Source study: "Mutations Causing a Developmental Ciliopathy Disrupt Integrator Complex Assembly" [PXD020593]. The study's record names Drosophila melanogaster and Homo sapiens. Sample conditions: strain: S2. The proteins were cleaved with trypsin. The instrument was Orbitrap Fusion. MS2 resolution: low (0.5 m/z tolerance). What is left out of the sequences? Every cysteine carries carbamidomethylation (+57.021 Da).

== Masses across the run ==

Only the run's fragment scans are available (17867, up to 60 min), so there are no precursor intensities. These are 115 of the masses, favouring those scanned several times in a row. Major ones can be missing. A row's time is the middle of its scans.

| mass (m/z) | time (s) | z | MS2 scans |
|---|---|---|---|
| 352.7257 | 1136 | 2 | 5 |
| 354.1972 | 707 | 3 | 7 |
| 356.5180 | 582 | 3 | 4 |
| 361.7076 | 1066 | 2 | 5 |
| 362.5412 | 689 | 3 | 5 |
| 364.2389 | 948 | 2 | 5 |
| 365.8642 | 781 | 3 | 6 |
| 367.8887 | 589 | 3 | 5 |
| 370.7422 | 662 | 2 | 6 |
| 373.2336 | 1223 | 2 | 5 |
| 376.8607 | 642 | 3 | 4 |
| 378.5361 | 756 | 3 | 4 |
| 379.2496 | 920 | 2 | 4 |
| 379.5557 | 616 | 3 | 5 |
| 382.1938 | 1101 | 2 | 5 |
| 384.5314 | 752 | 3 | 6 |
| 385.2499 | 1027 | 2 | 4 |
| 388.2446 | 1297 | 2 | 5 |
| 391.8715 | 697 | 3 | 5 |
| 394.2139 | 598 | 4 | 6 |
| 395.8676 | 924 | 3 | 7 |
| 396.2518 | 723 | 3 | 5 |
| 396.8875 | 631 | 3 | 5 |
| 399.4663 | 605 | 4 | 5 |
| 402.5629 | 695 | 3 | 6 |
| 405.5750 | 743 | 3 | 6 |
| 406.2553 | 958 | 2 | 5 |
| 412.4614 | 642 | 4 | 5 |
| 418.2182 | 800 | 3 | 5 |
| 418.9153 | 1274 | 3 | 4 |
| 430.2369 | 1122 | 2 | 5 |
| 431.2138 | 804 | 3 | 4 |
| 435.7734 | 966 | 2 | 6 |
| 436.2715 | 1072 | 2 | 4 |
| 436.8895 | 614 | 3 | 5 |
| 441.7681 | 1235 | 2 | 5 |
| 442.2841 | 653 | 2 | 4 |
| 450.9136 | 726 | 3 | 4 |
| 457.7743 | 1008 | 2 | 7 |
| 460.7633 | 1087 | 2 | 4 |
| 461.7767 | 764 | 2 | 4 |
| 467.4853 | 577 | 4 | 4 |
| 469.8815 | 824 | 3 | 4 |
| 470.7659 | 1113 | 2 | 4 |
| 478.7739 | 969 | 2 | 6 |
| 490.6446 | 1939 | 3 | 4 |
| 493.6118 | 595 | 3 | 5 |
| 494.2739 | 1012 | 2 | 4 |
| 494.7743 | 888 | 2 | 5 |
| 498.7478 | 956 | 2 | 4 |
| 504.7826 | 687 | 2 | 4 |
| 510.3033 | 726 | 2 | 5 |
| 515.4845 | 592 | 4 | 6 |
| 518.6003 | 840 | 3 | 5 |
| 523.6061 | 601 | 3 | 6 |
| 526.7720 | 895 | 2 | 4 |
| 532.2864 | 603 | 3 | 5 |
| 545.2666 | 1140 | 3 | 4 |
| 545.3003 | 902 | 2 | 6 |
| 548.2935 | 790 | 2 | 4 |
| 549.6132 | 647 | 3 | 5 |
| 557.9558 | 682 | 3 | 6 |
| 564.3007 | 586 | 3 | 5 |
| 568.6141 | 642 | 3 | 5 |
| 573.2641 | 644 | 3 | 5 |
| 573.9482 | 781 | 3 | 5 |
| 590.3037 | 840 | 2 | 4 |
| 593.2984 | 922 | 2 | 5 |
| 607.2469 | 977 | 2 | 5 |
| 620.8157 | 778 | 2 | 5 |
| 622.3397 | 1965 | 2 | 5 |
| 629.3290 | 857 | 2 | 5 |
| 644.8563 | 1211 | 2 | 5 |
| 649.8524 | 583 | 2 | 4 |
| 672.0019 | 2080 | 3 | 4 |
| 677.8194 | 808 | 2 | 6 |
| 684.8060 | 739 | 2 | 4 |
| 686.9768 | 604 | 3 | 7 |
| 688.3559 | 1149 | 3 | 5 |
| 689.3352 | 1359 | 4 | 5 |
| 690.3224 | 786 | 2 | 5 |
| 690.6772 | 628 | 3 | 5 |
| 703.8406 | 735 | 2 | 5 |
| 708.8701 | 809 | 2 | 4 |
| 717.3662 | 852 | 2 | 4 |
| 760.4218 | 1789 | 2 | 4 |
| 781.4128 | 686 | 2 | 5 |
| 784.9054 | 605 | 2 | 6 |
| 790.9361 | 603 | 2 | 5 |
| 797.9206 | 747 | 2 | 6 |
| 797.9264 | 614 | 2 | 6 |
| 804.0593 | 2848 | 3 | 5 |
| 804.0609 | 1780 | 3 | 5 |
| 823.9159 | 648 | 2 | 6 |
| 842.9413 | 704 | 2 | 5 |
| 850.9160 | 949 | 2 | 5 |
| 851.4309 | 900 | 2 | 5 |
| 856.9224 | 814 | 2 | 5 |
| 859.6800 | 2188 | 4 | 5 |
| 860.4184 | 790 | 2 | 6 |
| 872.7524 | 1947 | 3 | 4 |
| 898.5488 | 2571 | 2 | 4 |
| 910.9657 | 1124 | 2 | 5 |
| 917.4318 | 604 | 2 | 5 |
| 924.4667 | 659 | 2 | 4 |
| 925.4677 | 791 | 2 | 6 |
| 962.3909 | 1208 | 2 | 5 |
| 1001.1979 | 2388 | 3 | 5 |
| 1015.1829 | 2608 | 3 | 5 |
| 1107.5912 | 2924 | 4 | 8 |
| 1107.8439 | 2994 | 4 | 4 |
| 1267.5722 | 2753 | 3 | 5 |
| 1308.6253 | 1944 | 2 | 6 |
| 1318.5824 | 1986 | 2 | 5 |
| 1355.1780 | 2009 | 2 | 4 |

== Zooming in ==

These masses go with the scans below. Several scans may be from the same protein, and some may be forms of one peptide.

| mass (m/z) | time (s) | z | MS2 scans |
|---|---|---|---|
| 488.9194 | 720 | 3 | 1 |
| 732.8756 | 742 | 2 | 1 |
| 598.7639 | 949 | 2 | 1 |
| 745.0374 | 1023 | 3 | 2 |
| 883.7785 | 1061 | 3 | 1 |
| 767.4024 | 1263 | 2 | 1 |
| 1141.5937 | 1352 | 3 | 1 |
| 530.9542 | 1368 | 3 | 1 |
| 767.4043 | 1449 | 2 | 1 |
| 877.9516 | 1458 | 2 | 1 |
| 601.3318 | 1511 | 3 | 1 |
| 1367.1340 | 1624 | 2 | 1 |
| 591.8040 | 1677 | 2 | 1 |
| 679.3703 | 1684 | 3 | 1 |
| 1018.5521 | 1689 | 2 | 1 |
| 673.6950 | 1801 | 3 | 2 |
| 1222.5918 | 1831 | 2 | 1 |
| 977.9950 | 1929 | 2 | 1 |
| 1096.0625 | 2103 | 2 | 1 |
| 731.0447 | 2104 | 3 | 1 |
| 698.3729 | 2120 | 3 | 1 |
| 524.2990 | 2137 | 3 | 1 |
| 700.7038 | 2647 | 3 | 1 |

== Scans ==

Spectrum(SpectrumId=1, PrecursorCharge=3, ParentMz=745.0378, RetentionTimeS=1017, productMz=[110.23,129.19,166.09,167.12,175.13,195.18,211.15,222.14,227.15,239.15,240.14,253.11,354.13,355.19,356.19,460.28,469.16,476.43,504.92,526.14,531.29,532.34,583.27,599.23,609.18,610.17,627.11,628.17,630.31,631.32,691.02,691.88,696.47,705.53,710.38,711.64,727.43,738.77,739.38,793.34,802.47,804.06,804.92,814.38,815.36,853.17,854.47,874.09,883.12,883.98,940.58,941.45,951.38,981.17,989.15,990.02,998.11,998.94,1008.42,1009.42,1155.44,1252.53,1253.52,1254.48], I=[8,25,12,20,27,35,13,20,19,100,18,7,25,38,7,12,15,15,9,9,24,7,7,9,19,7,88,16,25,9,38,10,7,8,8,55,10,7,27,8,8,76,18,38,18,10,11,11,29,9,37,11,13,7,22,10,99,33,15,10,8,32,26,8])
Match: THDDGTPEKPFGHALVAGIDR
Chance of being right: 99%
Alternatives: nothing close
Fragment ions:
| m/z | ion |
|---|---|
| 175.13 | y1 |
| 460.28 | y4 |
| 531.29 | y5 |
| 630.31 | y6 |
| 814.38 | y8 |
| 951.38 | y9 |
| 476.43 | y9++ |
| 1008.42 | y10 |
| 504.92 | y10++ |
| 1155.44 | y11 |
| 1252.53 | y12 |
| 691.02 | y13++ |
| 804.06 | y15++ |
| 854.47 | y16++ |
| 883.12 | y17++ |
| 940.58 | y18++ |
| 998.11 | y19++ |
| 711.64 | y20+++ |
| 239.15 | b2 |
| 354.13 | b3 |
| 469.16 | b4 |
| 526.14 | b5 |
| 853.17 | b8 |
| 710.38 | b13++ |
| 802.47 | b15++ |
| 874.09 | y17-H2O++ |
| 989.15 | y19-H2O++ |
| 609.18 | b6-H2O |
| 793.34 | b15-H2O++ |
| 211.15 | a2 |
| 599.23 | a6 |
| 627.11 | y12++ or b6 |
| 739.38 | prec-H2O+++ |
| 532.34 | y5 13C |
| 610.17 | b6-H2O 13C |
| 631.32 | y6 13C |
| 815.36 | y8 13C |
| 1009.42 | y10 13C |
| 1253.52 | y12 13C |

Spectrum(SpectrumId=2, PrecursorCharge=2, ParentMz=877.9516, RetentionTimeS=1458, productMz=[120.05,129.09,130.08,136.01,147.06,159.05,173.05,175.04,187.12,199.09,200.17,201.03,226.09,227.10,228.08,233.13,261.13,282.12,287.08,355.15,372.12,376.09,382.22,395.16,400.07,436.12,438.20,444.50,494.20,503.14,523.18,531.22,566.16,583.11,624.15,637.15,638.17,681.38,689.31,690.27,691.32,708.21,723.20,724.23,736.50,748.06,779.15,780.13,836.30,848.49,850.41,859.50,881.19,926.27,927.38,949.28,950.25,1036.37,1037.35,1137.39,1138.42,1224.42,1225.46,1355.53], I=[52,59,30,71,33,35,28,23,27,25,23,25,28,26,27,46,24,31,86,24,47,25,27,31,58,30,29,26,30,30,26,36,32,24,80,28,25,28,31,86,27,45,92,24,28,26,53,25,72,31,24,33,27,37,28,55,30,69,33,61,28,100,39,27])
Match: TANLMSTSLIVTSSSSR
Chance of being right: 99%
Alternatives: nothing close
Fragment ions:
| m/z | ion |
|---|---|
| 175.04 | y1 |
| 436.12 | y4 |
| 523.18 | y5 |
| 624.15 | y6 |
| 723.20 | y7 |
| 836.30 | y8 |
| 949.28 | y9 |
| 1036.37 | y10 |
| 1137.39 | y11 |
| 1224.42 | y12 |
| 1355.53 | y13 |
| 173.05 | b2 |
| 287.08 | b3 |
| 400.07 | b4 |
| 531.22 | b5 |
| 382.22 | b4-H2O |
| 724.23 | y7 13C |
| 950.25 | y9 13C |
| 1037.35 | y10 13C |
| 1138.42 | y11 13C |
| 1225.46 | y12 13C |

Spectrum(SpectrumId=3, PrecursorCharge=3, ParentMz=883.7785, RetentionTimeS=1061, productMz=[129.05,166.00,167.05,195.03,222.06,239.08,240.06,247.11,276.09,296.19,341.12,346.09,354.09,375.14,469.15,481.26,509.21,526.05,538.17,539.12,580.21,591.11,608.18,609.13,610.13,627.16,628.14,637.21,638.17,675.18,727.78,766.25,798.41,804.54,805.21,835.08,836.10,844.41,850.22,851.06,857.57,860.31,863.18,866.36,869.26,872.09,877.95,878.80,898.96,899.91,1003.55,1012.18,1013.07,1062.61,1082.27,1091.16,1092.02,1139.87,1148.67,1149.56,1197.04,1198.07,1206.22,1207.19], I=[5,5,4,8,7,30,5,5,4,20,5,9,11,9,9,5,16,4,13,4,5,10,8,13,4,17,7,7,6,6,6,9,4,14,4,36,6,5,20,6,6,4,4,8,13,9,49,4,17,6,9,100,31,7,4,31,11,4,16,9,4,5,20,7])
Against scan 1, the neutral mass is about 416.22 Da heavier. The peaks in common include that scan's b2, b3, b4 and b5. Moved by the same mass, divided by the ion's charge: that scan's y13++ to 898.96 (y16++ here), y15++ to 1012.18 (y18++ here), y16++ to 1062.61 (y19++ here), y17++ to 1091.16 (y20++ here), y18++ to 1148.67 (y21++ here).
Match: THDDGTPEKPFGHALVAGIDRYPR
Chance of being right: 90%
Alternatives: nothing close
Fragment ions:
| m/z | ion |
|---|---|
| 296.19 | y4++ |
| 835.08 | y15++ |
| 898.96 | y16++ |
| 1012.18 | y18++ |
| 1062.61 | y19++ |
| 1091.16 | y20++ |
| 1148.67 | y21++ |
| 766.25 | y21+++ |
| 1206.22 | y22++ |
| 804.54 | y22+++ |
| 850.22 | y23+++ |
| 239.08 | b2 |
| 354.09 | b3 |
| 469.15 | b4 |
| 526.05 | b5 |
| 627.16 | b6 |
| 1197.04 | y22-H2O++ |
| 609.13 | b6-H2O |
| 877.95 | prec-H2O+++ |
| 610.13 | b6-H2O 13C |
| 628.14 | b6 13C |

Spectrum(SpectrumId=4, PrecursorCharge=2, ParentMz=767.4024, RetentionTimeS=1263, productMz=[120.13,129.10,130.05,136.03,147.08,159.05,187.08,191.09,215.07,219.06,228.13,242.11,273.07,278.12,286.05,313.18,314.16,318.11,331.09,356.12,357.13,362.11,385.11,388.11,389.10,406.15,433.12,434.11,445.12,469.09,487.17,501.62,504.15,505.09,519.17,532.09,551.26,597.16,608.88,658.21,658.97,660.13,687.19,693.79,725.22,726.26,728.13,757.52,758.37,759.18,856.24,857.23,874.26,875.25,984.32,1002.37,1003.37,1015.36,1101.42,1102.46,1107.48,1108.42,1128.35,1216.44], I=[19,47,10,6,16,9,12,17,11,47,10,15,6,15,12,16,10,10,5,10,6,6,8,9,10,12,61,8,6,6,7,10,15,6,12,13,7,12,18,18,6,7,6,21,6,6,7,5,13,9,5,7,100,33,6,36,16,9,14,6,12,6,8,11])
Match: FAVDVKPEEIQMK
Chance of being right: 99%
Alternatives: nothing close
Fragment ions:
| m/z | ion |
|---|---|
| 147.08 | y1 |
| 278.12 | y2 |
| 406.15 | y3 |
| 519.17 | y4 |
| 874.26 | y7 |
| 1002.37 | y8 |
| 501.62 | y8++ |
| 1101.42 | y9 |
| 551.26 | y9++ |
| 1216.44 | y10 |
| 608.88 | y10++ |
| 658.21 | y11++ |
| 693.79 | y12++ |
| 219.06 | b2 |
| 318.11 | b3 |
| 433.12 | b4 |
| 532.09 | b5 |
| 660.13 | b6 |
| 757.52 | b7 |
| 1015.36 | b9 |
| 1128.35 | b10 |
| 129.10 | y1-H2O |
| 388.11 | y3-H2O |
| 856.24 | y7-H2O |
| 857.23 | y7-NH3 |
| 984.32 | y8-H2O |
| 191.09 | a2 |
| 504.15 | a5 |
| 389.10 | y3-NH3 or y6++ |
| 758.37 | prec-H2O++ |
| 434.11 | b4 13C |
| 875.25 | y7 13C |
| 1003.37 | y8 13C |
| 1102.46 | y9 13C |

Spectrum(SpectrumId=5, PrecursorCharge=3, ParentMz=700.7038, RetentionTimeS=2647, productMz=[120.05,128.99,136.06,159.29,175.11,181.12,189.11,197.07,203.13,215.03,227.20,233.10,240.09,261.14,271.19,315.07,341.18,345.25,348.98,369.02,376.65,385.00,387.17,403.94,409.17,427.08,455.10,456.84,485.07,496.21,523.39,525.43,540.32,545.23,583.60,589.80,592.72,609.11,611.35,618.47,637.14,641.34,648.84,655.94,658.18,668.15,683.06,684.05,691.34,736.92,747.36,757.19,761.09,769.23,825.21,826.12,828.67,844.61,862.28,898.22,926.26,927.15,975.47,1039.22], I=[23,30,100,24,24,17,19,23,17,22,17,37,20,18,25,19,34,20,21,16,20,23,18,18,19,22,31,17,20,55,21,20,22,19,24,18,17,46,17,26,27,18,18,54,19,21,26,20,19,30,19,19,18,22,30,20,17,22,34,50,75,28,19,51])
Match: MALVQLLEYLTSELM[Oxidation]TTK
Chance of being right: 99%
Alternatives: nothing close
Fragment ions:
| m/z | ion |
|---|---|
| 348.98 | y3 |
| 496.21 | y4 |
| 609.11 | y5 |
| 825.21 | y7 |
| 926.26 | y8 |
| 1039.22 | y9 |
| 655.94 | b6 |
| 769.23 | b7 |
| 898.22 | b8 |
| 128.99 | y1-H2O |
| 136.06 | imm. Y |
| 826.12 | y7 13C |
| 927.15 | y8 13C |

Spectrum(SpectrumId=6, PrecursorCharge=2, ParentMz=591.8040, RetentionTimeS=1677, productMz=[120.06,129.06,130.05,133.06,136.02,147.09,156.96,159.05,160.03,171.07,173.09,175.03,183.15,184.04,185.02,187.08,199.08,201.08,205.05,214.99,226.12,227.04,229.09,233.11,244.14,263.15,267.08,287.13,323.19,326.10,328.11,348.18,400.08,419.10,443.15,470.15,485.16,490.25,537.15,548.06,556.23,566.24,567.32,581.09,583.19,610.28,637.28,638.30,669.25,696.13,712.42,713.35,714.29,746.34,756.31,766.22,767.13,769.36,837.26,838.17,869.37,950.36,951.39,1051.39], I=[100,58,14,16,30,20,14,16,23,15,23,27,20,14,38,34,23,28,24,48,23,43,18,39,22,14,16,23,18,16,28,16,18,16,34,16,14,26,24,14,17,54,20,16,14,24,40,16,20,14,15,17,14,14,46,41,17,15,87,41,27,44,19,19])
Match: MTIAEFAIMR
Chance of being right: 99%
Alternatives: nothing close
Fragment ions:
| m/z | ion |
|---|---|
| 175.03 | y1 |
| 419.10 | y3 |
| 490.25 | y4 |
| 637.28 | y5 |
| 766.22 | y6 |
| 837.26 | y7 |
| 950.36 | y8 |
| 1051.39 | y9 |
| 233.11 | b2 |
| 156.96 | y1-H2O |
| 214.99 | b2-H2O |
| 328.11 | b3-H2O |
| 746.34 | b7-H2O |
| 205.05 | a2 |
| 120.06 | imm. F |
| 638.30 | y5 13C |
| 767.13 | y6 13C |
| 838.17 | y7 13C |
| 951.39 | y8 13C |

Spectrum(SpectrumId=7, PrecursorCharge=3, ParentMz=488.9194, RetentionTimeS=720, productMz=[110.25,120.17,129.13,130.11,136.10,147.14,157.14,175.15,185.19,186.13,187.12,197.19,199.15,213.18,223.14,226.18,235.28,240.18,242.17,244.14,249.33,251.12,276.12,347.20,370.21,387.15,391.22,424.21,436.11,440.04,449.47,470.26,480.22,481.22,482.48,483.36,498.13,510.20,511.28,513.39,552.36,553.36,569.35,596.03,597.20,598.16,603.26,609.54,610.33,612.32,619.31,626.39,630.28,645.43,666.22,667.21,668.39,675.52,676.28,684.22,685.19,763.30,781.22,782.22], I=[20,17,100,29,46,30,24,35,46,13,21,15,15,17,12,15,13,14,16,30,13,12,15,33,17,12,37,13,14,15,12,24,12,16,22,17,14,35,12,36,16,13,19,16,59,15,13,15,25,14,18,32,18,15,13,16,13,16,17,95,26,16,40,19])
Match: KQLQADPSSYATR
Chance of being right: 99%
Alternatives: nothing close
Fragment ions:
| m/z | ion |
|---|---|
| 175.15 | y1 |
| 276.12 | y2 |
| 347.20 | y3 |
| 510.20 | y4 |
| 597.20 | y5 |
| 129.13 | b2++ |
| 370.21 | b3 |
| 498.13 | b4 |
| 569.35 | b5 |
| 480.22 | b4-H2O |
| 481.22 | b4-NH3 |
| 391.22 | y7++ or b7++ |
| 684.22 | y6 or b6 |
| 781.22 | y7 or b7 |
| 136.10 | imm. Y |
| 511.28 | y4 13C |
| 598.16 | y5 13C |

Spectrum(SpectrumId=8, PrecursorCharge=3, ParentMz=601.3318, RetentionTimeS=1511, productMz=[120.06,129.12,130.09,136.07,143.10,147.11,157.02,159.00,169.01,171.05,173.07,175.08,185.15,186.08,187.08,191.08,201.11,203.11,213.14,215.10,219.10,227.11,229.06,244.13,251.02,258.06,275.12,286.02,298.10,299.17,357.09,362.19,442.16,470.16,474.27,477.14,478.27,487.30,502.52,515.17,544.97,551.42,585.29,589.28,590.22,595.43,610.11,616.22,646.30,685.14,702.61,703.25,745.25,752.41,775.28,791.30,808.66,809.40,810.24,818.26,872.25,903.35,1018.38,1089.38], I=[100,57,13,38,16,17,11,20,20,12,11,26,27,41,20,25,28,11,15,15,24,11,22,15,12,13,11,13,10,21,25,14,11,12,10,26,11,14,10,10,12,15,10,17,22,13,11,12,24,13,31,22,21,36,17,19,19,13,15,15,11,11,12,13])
Match: GQLVITTADKWDVLSR
Chance of being right: 99%
Alternatives: nothing close
Fragment ions:
| m/z | ion |
|---|---|
| 175.08 | y1 |
| 474.27 | y4 |
| 589.28 | y5 |
| 775.28 | y6 |
| 903.35 | y7 |
| 1018.38 | y8 |
| 1089.38 | y9 |
| 646.30 | y11++ |
| 702.61 | y12++ |
| 752.41 | y13++ |
| 809.40 | y14++ |
| 186.08 | b2 |
| 299.17 | b3 |
| 157.02 | y1-H2O |
| 244.13 | y2-H2O |
| 169.01 | b2-NH3 |
| 159.00 | imm. W |

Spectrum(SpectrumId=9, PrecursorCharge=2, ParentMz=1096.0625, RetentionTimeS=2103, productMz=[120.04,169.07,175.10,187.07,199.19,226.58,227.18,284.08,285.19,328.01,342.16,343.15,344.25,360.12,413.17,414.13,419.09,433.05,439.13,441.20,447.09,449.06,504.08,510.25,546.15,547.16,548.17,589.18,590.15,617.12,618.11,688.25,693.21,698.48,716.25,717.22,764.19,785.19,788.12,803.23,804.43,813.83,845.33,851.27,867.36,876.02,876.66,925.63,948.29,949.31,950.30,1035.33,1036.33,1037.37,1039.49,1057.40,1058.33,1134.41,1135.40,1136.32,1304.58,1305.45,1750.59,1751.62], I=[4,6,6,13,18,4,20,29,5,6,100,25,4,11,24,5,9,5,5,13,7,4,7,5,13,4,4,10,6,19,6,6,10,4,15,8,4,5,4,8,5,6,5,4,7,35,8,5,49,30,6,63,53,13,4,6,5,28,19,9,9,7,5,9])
Match: LLDVPADYGLVSPSAFWGQR
Chance of being right: 99%
Alternatives: nothing close
Fragment ions:
| m/z | ion |
|---|---|
| 175.10 | y1 |
| 360.12 | y3 |
| 546.15 | y4 |
| 693.21 | y5 |
| 764.19 | y6 |
| 851.27 | y7 |
| 948.29 | y8 |
| 1035.33 | y9 |
| 1134.41 | y10 |
| 1304.58 | y12 |
| 876.02 | y16++ |
| 925.63 | y17++ |
| 227.18 | b2 |
| 342.16 | b3 |
| 441.20 | b4 |
| 1057.40 | b10 |
| 199.19 | a2 |
| 413.17 | a4 |
| 510.25 | a5 |
| 120.04 | imm. F |
| 547.16 | y4 13C |
| 949.31 | y8 13C |
| 1036.33 | y9 13C |
| 1135.40 | y10 13C |
| 1305.45 | y12 13C |

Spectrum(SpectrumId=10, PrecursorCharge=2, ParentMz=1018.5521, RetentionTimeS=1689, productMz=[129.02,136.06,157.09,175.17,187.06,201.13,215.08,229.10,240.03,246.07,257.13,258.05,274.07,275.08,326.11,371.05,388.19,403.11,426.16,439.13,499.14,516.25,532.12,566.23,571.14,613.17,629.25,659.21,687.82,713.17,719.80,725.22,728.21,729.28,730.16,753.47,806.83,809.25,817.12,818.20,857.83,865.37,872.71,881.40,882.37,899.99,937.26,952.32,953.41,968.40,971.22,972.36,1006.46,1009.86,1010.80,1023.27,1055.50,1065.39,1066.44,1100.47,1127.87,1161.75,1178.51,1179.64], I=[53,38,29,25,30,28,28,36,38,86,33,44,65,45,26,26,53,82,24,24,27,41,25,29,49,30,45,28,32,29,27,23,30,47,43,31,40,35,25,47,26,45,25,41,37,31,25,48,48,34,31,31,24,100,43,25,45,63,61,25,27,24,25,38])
Match: CLEQQAQILSHVLQLQK
Chance of being right: 99%
Alternatives: nothing close
Fragment ions:
| m/z | ion |
|---|---|
| 388.19 | y3 |
| 516.25 | y4 |
| 629.25 | y5 |
| 728.21 | y6 |
| 865.37 | y7 |
| 952.32 | y8 |
| 1065.39 | y9 |
| 1178.51 | y10 |
| 753.47 | y13++ |
| 274.07 | b2 |
| 403.11 | b3 |
| 659.21 | b5 |
| 971.22 | b8 |
| 129.02 | y1-H2O |
| 257.13 | y2-H2O |
| 371.05 | y3-NH3 |
| 499.14 | y4-NH3 |
| 713.17 | b6-NH3 |
| 246.07 | a2 |
| 1009.86 | prec-H2O++ |

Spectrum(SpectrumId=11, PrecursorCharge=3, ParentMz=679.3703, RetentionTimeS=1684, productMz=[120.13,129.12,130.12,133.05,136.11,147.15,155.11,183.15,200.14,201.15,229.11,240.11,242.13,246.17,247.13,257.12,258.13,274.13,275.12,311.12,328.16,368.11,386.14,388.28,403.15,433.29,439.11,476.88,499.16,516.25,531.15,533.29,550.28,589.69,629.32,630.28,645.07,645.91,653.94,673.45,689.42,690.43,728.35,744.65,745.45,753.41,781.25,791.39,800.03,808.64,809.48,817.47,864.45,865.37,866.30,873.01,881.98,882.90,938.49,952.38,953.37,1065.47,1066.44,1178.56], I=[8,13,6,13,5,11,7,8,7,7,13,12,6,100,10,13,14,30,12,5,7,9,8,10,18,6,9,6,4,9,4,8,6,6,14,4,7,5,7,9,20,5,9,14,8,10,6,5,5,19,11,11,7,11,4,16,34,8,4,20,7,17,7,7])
The same neutral mass as scan 10, at another charge and at about the same time. Shared peaks include that scan's y4, y5, y6, y7, y8, y9, y10 and y13++.
Match: CLEQQAQILSHVLQLQK
Chance of being right: 99%
Alternatives: nothing close
Fragment ions:
| m/z | ion |
|---|---|
| 147.15 | y1 |
| 388.28 | y3 |
| 516.25 | y4 |
| 629.32 | y5 |
| 728.35 | y6 |
| 865.37 | y7 |
| 433.29 | y7++ |
| 952.38 | y8 |
| 476.88 | y8++ |
| 1065.47 | y9 |
| 533.29 | y9++ |
| 1178.56 | y10 |
| 589.69 | y10++ |
| 653.94 | y11++ |
| 689.42 | y12++ |
| 753.41 | y13++ |
| 817.47 | y14++ |
| 881.98 | y15++ |
| 938.49 | y16++ |
| 274.13 | b2 |
| 403.15 | b3 |
| 531.15 | b4 |
| 258.13 | y2-NH3 |
| 499.16 | y4-NH3 |
| 808.64 | y14-H2O++ |
| 133.05 | a1 |
| 246.17 | a2 |
| 673.45 | prec-H2O+++ |
| 630.28 | y5 13C |
| 866.30 | y7 13C |

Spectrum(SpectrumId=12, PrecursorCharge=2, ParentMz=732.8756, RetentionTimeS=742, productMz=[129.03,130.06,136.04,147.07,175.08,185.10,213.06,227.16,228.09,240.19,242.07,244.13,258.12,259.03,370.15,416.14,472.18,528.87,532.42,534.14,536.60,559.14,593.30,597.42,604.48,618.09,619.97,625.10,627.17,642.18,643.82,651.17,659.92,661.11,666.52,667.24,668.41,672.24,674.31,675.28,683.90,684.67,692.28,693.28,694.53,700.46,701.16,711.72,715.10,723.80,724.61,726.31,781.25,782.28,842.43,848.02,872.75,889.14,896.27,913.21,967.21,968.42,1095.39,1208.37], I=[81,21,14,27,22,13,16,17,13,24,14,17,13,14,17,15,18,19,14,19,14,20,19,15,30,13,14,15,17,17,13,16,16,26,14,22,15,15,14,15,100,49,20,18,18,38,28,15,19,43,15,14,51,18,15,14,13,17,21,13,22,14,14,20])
Match: KQLQADPSSYATR
Chance of being right: 99%
Alternatives: nothing close
Fragment ions:
| m/z | ion |
|---|---|
| 175.08 | y1 |
| 683.90 | y6 |
| 781.25 | y7 |
| 896.27 | y8 |
| 967.21 | y9 |
| 1095.39 | y10 |
| 1208.37 | y11 |
| 604.48 | y11++ |
| 370.15 | b3 |
| 259.03 | y2-NH3 |
| 667.24 | b6-NH3 or y6-NH3 |
| 723.80 | prec-H2O++ |
| 136.04 | imm. Y |
| 782.28 | y7 13C |

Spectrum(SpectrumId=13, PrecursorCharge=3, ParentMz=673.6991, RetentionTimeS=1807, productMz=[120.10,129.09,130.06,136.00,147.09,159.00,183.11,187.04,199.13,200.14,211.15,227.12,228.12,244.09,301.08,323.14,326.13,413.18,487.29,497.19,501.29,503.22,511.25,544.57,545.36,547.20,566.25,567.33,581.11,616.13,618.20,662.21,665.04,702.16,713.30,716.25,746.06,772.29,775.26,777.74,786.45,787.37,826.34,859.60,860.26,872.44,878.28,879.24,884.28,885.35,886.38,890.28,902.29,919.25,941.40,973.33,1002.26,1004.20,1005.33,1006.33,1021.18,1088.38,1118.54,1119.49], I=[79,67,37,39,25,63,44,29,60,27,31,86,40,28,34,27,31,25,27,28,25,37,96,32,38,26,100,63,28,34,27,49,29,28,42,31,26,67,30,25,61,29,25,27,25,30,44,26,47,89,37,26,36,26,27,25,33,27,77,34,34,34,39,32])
Match: HYLDQLNHILGVLGSPSR
Chance of being right: 99%
Alternatives: nothing close
Fragment ions:
| m/z | ion |
|---|---|
| 503.22 | y5 |
| 616.13 | y6 |
| 772.29 | y8 |
| 885.35 | y9 |
| 746.06 | y14++ |
| 860.26 | y16++ |
| 941.40 | y17++ |
| 301.08 | b2 |
| 884.28 | b7 |
| 1021.18 | b8 |
| 702.16 | b12++ |
| 244.09 | y2-H2O |
| 1004.20 | b8-NH3 |
| 136.00 | imm. Y |
| 886.38 | y9 13C |

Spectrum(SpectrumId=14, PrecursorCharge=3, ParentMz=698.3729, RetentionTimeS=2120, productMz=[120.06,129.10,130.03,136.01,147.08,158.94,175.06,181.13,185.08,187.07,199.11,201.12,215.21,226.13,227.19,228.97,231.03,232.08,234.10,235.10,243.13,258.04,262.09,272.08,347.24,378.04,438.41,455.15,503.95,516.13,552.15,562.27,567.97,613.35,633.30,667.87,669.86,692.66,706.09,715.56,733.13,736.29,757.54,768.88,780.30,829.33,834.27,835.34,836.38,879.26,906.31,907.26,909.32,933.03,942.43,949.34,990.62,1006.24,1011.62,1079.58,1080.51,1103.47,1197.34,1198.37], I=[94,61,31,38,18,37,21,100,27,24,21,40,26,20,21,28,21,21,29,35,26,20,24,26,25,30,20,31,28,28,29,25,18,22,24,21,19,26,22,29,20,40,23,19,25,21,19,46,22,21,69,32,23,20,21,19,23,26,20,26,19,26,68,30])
Match: IDSLAEHWQALEALVELR
Chance of being right: 90%
Alternatives: nothing close
Fragment ions:
| m/z | ion |
|---|---|
| 175.06 | y1 |
| 516.13 | y4 |
| 829.33 | y7 |
| 942.43 | y8 |
| 933.03 | y16++ |
| 990.62 | y17++ |
| 228.97 | b2 |
| 633.30 | b11++ |
| 201.12 | a2 |
| 733.13 | y12++ or b13++ |
| 692.66 | prec-H2O+++ |
| 158.94 | imm. W |

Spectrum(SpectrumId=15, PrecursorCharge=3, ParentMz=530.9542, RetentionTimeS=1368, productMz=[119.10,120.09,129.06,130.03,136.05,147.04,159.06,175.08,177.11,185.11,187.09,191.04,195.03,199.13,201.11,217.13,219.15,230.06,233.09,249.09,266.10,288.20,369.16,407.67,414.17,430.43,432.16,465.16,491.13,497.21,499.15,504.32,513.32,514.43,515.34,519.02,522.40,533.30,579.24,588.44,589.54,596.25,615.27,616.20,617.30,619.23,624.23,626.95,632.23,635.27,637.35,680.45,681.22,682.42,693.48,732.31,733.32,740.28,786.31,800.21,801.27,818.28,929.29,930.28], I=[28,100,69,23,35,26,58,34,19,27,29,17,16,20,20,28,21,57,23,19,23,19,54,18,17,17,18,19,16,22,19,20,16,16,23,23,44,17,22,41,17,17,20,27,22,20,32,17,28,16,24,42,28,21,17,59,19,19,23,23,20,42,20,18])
Match: TQLAFVDSMVKPPR isolated at M+2
Chance of being right: 90%
Alternatives: nothing close
Fragment ions:
| m/z | ion |
|---|---|
| 175.08 | y1 |
| 369.16 | y3 |
| 596.25 | y5 |
| 407.67 | y7++ |
| 929.29 | y8 |
| 465.16 | y8++ |
| 588.44 | y10++ |
| 624.23 | y11++ |
| 680.45 | y12++ |
| 230.06 | b2 |
| 414.17 | b4 |
| 497.21 | y4 or b9++ |
| 120.09 | imm. F |

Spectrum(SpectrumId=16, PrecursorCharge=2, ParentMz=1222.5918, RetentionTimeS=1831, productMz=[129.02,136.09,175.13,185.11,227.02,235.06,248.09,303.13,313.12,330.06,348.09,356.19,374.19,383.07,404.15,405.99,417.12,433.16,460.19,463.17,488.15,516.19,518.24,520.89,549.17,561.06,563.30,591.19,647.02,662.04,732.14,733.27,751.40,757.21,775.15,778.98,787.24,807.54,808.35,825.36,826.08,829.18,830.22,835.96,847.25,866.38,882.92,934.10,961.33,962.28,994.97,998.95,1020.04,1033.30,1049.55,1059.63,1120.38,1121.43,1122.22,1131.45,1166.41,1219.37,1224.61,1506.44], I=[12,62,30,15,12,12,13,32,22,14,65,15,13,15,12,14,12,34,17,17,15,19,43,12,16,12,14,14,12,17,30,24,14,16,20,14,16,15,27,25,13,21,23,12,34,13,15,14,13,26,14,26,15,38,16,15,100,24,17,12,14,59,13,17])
Match: LAYIGEGAYGMVVSADDTLTNQR
Chance of being right: 99%
Alternatives: nothing close
Fragment ions:
| m/z | ion |
|---|---|
| 175.13 | y1 |
| 303.13 | y2 |
| 417.12 | y3 |
| 732.14 | y6 |
| 847.25 | y7 |
| 962.28 | y8 |
| 1033.30 | y9 |
| 1120.38 | y10 |
| 1219.37 | y11 |
| 1506.44 | y14 |
| 185.11 | b2 |
| 348.09 | b3 |
| 647.02 | b6 |
| 775.15 | b8 |
| 829.18 | y7-H2O |
| 830.22 | y7-NH3 |
| 330.06 | b3-H2O |
| 757.21 | b8-H2O |
| 433.16 | a4 |
| 518.24 | y4 or b5 |
| 136.09 | imm. Y |
| 1121.43 | y10 13C |

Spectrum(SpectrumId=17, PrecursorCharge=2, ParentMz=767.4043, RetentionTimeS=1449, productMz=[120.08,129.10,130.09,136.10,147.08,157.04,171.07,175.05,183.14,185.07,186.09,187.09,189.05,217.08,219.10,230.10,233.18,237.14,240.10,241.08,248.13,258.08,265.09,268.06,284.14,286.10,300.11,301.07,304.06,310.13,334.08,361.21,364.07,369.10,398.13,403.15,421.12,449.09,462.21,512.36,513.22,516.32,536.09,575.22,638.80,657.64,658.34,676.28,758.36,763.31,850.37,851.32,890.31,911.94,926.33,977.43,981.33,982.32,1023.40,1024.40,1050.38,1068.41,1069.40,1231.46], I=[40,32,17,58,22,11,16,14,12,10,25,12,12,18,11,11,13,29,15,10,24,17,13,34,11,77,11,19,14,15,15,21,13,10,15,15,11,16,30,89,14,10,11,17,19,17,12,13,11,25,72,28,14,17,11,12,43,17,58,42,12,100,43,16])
Match: NADPLPPEALLNNR
Chance of being right: 90%
Alternatives: nothing close
Fragment ions:
| m/z | ion |
|---|---|
| 175.05 | y1 |
| 403.15 | y3 |
| 516.32 | y4 |
| 926.33 | y8 |
| 1023.40 | y9 |
| 512.36 | y9++ |
| 186.09 | b2 |
| 301.07 | b3 |
| 398.13 | b4 |
| 157.04 | y1-H2O |
| 284.14 | b3-NH3 |
| 758.36 | prec-H2O++ |
| 1024.40 | y9 13C |

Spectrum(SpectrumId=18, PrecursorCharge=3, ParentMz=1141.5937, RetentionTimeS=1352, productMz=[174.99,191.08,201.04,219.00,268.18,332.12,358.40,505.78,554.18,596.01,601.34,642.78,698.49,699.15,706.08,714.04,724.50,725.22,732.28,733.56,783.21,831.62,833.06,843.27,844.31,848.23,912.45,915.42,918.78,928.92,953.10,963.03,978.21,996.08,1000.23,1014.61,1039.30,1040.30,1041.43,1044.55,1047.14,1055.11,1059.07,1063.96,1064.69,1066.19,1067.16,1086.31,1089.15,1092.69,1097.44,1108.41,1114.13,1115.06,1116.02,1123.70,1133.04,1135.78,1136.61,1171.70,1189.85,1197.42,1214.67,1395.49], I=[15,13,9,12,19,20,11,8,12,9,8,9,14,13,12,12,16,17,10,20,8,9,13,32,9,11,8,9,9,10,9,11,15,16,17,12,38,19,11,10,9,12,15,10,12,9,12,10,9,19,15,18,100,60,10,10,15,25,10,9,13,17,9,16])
Match: SMIVTSSSTSTITKPAPAPVAPTSAPVPEQN[Deamidated]GVAK
Chance of being right: 85%
Alternatives: nothing close
Fragment ions:
| m/z | ion |
|---|---|
| 843.27 | y8 |
| 1039.30 | y10 |
| 1197.42 | y12 |
| 1395.49 | y14 |
| 698.49 | y14++ |
| 783.21 | y16++ |
| 1000.23 | y21++ |
| 1063.96 | y22++ |
| 219.00 | b2 |
| 332.12 | b3 |
| 706.08 | b7 |
| 1014.61 | b21++ |
| 191.08 | a2 |
| 201.04 | y2-NH3 or b2-H2O |
| 1135.78 | prec-H2O+++ |
| 844.31 | y8 13C |
| 1040.30 | y10 13C |

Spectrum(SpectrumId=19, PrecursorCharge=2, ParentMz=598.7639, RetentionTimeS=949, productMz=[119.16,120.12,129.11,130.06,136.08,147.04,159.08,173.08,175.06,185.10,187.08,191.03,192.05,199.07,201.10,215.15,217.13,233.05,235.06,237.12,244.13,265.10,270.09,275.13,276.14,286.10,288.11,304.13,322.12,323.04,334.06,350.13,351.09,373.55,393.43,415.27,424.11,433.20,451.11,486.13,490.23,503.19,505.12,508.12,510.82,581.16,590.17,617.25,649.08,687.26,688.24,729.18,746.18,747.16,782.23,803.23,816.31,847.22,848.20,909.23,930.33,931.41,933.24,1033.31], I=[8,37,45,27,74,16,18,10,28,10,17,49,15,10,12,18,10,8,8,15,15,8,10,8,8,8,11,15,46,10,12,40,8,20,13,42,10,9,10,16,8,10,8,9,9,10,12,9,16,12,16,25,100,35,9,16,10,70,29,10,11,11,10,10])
Match: YWTPSEEER
Chance of being right: 99%
Alternatives: nothing close
Fragment ions:
| m/z | ion |
|---|---|
| 175.06 | y1 |
| 304.13 | y2 |
| 649.08 | y5 |
| 746.18 | y6 |
| 373.55 | y6++ |
| 847.22 | y7 |
| 424.11 | y7++ |
| 1033.31 | y8 |
| 350.13 | b2 |
| 451.11 | b3 |
| 286.10 | y2-H2O |
| 729.18 | y6-NH3 |
| 617.25 | b5-H2O |
| 322.12 | a2 |
| 433.20 | y3 or b3-H2O |
| 159.08 | imm. W |
| 351.09 | b2 13C |
| 747.16 | y6 13C |
| 848.20 | y7 13C |

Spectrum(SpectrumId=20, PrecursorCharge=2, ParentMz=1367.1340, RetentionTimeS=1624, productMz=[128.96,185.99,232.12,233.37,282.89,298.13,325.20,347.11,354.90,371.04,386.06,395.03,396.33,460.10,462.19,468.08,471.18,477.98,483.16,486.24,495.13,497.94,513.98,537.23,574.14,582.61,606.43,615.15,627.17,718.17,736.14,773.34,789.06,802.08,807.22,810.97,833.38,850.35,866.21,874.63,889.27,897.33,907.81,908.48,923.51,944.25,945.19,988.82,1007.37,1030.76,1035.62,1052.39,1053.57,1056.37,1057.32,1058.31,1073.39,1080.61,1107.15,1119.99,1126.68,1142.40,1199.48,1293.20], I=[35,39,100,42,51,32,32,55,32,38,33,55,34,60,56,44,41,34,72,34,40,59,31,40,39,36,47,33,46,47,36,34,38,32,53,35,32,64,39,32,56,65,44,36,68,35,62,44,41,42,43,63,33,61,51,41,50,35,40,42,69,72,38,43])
Match: LALNAGGSGSGAEQDLGMCGGQELLDGR
Chance of being right: 90%
Alternatives: nothing close
Fragment ions:
| m/z | ion |
|---|---|
| 232.12 | y2 |
| 347.11 | y3 |
| 460.10 | y4 |
| 944.25 | y9 |
| 298.13 | b3 |
| 483.16 | b5 |

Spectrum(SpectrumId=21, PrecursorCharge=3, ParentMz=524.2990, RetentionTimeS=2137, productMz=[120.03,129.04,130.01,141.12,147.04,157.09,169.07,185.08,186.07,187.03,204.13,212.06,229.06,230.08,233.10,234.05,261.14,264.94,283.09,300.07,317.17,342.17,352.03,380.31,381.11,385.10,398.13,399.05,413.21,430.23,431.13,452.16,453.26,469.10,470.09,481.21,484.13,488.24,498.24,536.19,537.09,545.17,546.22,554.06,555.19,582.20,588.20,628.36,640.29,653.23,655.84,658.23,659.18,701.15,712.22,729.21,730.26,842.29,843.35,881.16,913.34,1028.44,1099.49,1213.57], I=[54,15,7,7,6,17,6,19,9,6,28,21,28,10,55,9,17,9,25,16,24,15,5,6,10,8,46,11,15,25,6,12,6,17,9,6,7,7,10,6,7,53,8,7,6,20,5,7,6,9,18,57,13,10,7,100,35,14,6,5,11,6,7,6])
Match: LFPNADALALDLLGK
Chance of being right: 99%
Alternatives: nothing close
Fragment ions:
| m/z | ion |
|---|---|
| 147.04 | y1 |
| 204.13 | y2 |
| 317.17 | y3 |
| 430.23 | y4 |
| 545.17 | y5 |
| 1028.44 | y10 |
| 1099.49 | y11 |
| 1213.57 | y12 |
| 655.84 | y13++ |
| 261.14 | b2 |
| 129.04 | y1-H2O |
| 300.07 | y3-NH3 |
| 233.10 | a2 |
| 658.23 | y6 or b6 |
| 842.29 | b8 or y8 |
| 913.34 | b9 or y9 |
| 120.03 | imm. F |
| 431.13 | y4 13C |
| 546.22 | y5 13C |

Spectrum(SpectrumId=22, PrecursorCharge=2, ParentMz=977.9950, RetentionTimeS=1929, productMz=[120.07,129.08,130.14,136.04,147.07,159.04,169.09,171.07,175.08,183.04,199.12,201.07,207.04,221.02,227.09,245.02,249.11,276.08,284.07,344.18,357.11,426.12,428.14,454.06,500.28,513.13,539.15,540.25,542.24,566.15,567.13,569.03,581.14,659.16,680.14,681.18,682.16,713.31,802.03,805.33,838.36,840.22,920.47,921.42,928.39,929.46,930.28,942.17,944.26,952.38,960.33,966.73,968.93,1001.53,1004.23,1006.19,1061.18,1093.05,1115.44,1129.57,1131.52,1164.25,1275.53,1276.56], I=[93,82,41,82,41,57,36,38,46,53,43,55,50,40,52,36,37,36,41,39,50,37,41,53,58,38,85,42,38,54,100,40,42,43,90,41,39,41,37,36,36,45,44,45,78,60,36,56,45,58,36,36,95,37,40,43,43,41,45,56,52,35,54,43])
Match: LSNDHICYFLYQILR
Chance of being right: 99%
Alternatives: nothing close
Fragment ions:
| m/z | ion |
|---|---|
| 175.08 | y1 |
| 805.33 | y6 |
| 952.38 | y7 |
| 1115.44 | y8 |
| 1275.53 | y9 |
| 921.42 | y14++ |
| 201.07 | b2 |
| 567.13 | b5 |
| 680.14 | b6 |
| 840.22 | b7 |
| 183.04 | b2-H2O |
| 968.93 | prec-H2O++ |
| 120.07 | imm. F |
| 136.04 | imm. Y |
| 681.18 | b6 13C |
| 1276.56 | y9 13C |

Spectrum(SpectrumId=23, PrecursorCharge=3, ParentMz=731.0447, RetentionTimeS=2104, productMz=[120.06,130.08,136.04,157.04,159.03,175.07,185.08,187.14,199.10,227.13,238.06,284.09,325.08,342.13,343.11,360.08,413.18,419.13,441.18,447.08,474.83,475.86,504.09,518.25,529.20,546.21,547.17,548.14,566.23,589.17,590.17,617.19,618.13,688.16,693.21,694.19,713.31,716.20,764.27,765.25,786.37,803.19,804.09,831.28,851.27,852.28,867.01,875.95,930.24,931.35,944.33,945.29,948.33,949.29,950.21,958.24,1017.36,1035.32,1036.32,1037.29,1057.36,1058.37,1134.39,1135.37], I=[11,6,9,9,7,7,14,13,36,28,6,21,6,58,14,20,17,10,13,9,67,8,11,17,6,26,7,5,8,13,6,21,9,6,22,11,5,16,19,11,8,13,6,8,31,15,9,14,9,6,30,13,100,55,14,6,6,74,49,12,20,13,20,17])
Same neutral mass as scan 9, at another charge and at about the same time. Recurring here: scan 9's y4, y5, y6, y7, y8, y9, y10 and y16++.
Match: LLDVPADYGLVSPSAFWGQR
Chance of being right: 99%
Alternatives: nothing close
Fragment ions:
| m/z | ion |
|---|---|
| 175.07 | y1 |
| 360.08 | y3 |
| 546.21 | y4 |
| 693.21 | y5 |
| 764.27 | y6 |
| 851.27 | y7 |
| 948.33 | y8 |
| 474.83 | y8++ |
| 1035.32 | y9 |
| 518.25 | y9++ |
| 1134.39 | y10 |
| 875.95 | y16++ |
| 227.13 | b2 |
| 342.13 | b3 |
| 441.18 | b4 |
| 944.33 | b9 |
| 1057.36 | b10 |
| 157.04 | y1-H2O |
| 930.24 | y8-H2O |
| 1017.36 | y9-H2O |
| 325.08 | b3-NH3 |
| 199.10 | a2 |
| 413.18 | a4 |
| 120.06 | imm. F |
| 136.04 | imm. Y |
| 159.03 | imm. W |
| 547.17 | y4 13C |
| 694.19 | y5 13C |
| 765.25 | y6 13C |
| 852.28 | y7 13C |
| 945.29 | b9 13C |
| 949.29 | y8 13C |
| 1036.32 | y9 13C |
| 1058.37 | b10 13C |
| 1135.37 | y10 13C |

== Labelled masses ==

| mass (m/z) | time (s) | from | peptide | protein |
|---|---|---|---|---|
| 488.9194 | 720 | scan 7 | KQLQADPSSYATR | RE17389p (Q9VMM3) |
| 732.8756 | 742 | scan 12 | KQLQADPSSYATR | RE17389p (Q9VMM3) |
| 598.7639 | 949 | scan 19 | YWTPSEEER | RE17389p (Q9VMM3) |
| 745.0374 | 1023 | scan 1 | THDDGTPEKPFGHALVAGIDR | RpL27 |
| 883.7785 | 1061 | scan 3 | THDDGTPEKPFGHALVAGIDRYPR | RpL27 |
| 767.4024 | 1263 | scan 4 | FAVDVKPEEIQMK | RE17389p (Q9VMM3) |
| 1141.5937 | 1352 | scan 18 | SMIVTSSSTSTITKPAPAPVAPTSAPVPEQN[Deamidated]GVAK | ens |
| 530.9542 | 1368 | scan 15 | TQLAFVDSMVKPPR isolated at M+2 | EloA |
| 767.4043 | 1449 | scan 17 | NADPLPPEALLNNR | RE17389p (Q9VMM3) |
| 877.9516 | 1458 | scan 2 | TANLMSTSLIVTSSSSR | ens |
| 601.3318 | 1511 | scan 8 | GQLVITTADKWDVLSR | Brr2 |
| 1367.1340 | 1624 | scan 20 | LALNAGGSGSGAEQDLGMCGGQELLDGR | RE17389p (Q9VMM3) |
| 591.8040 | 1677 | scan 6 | MTIAEFAIMR | Brr2 |
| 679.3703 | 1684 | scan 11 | CLEQQAQILSHVLQLQK | RE17389p (Q9VMM3) |
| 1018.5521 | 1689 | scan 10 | CLEQQAQILSHVLQLQK | RE17389p (Q9VMM3) |
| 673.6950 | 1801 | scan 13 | HYLDQLNHILGVLGSPSR | rl |
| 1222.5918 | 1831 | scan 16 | LAYIGEGAYGMVVSADDTLTNQR | rl |
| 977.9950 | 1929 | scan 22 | LSNDHICYFLYQILR | rl (or a close relative) |
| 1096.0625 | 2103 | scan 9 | LLDVPADYGLVSPSAFWGQR | ens |
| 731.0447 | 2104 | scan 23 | LLDVPADYGLVSPSAFWGQR | ens |
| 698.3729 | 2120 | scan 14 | IDSLAEHWQALEALVELR | kst |
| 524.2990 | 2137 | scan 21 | LFPNADALALDLLGK | rl |
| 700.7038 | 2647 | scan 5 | MALVQLLEYLTSELM[Oxidation]TTK | SD08037p (Q960C1) |

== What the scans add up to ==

- Scans 1 and 3: 2 peptides of 60S ribosomal protein L27 (RpL27, Q9VBN5). These scans cover residues 28-51 of its 135 residues.
- Scans 2, 9, 18 and 23: 3 peptides of Ensconsin, isoform K (ens, M9PE93). These scans cover residues 144-163, 456-472 and 526-560 of its 1015 residues.
- Scans 4, 7, 10, 11, 12, 17, 19 and 20: 6 peptides of RE17389p (Dmel\CG7239, Q9VMM3). These scans cover residues 6-33, 41-49, 82-94, 107-119, 138-151 and 432-448 of its 459 residues.
- Scans 6 and 8: 2 peptides of U5 small nuclear ribonucleoprotein 200 kDa helicase (Brr2, Q9VUV9). These scans cover residues 1357-1366 and 1421-1436 of its 2142 residues.
- Scans 13, 16, 21 and 22: 4 peptides of Mitogen-activated protein kinase ERK-A (rl, P40417). These scans cover residues 41-63, 134-148, 245-262 and 291-305 of its 376 residues. 1 of the peptides could also come from a close relative.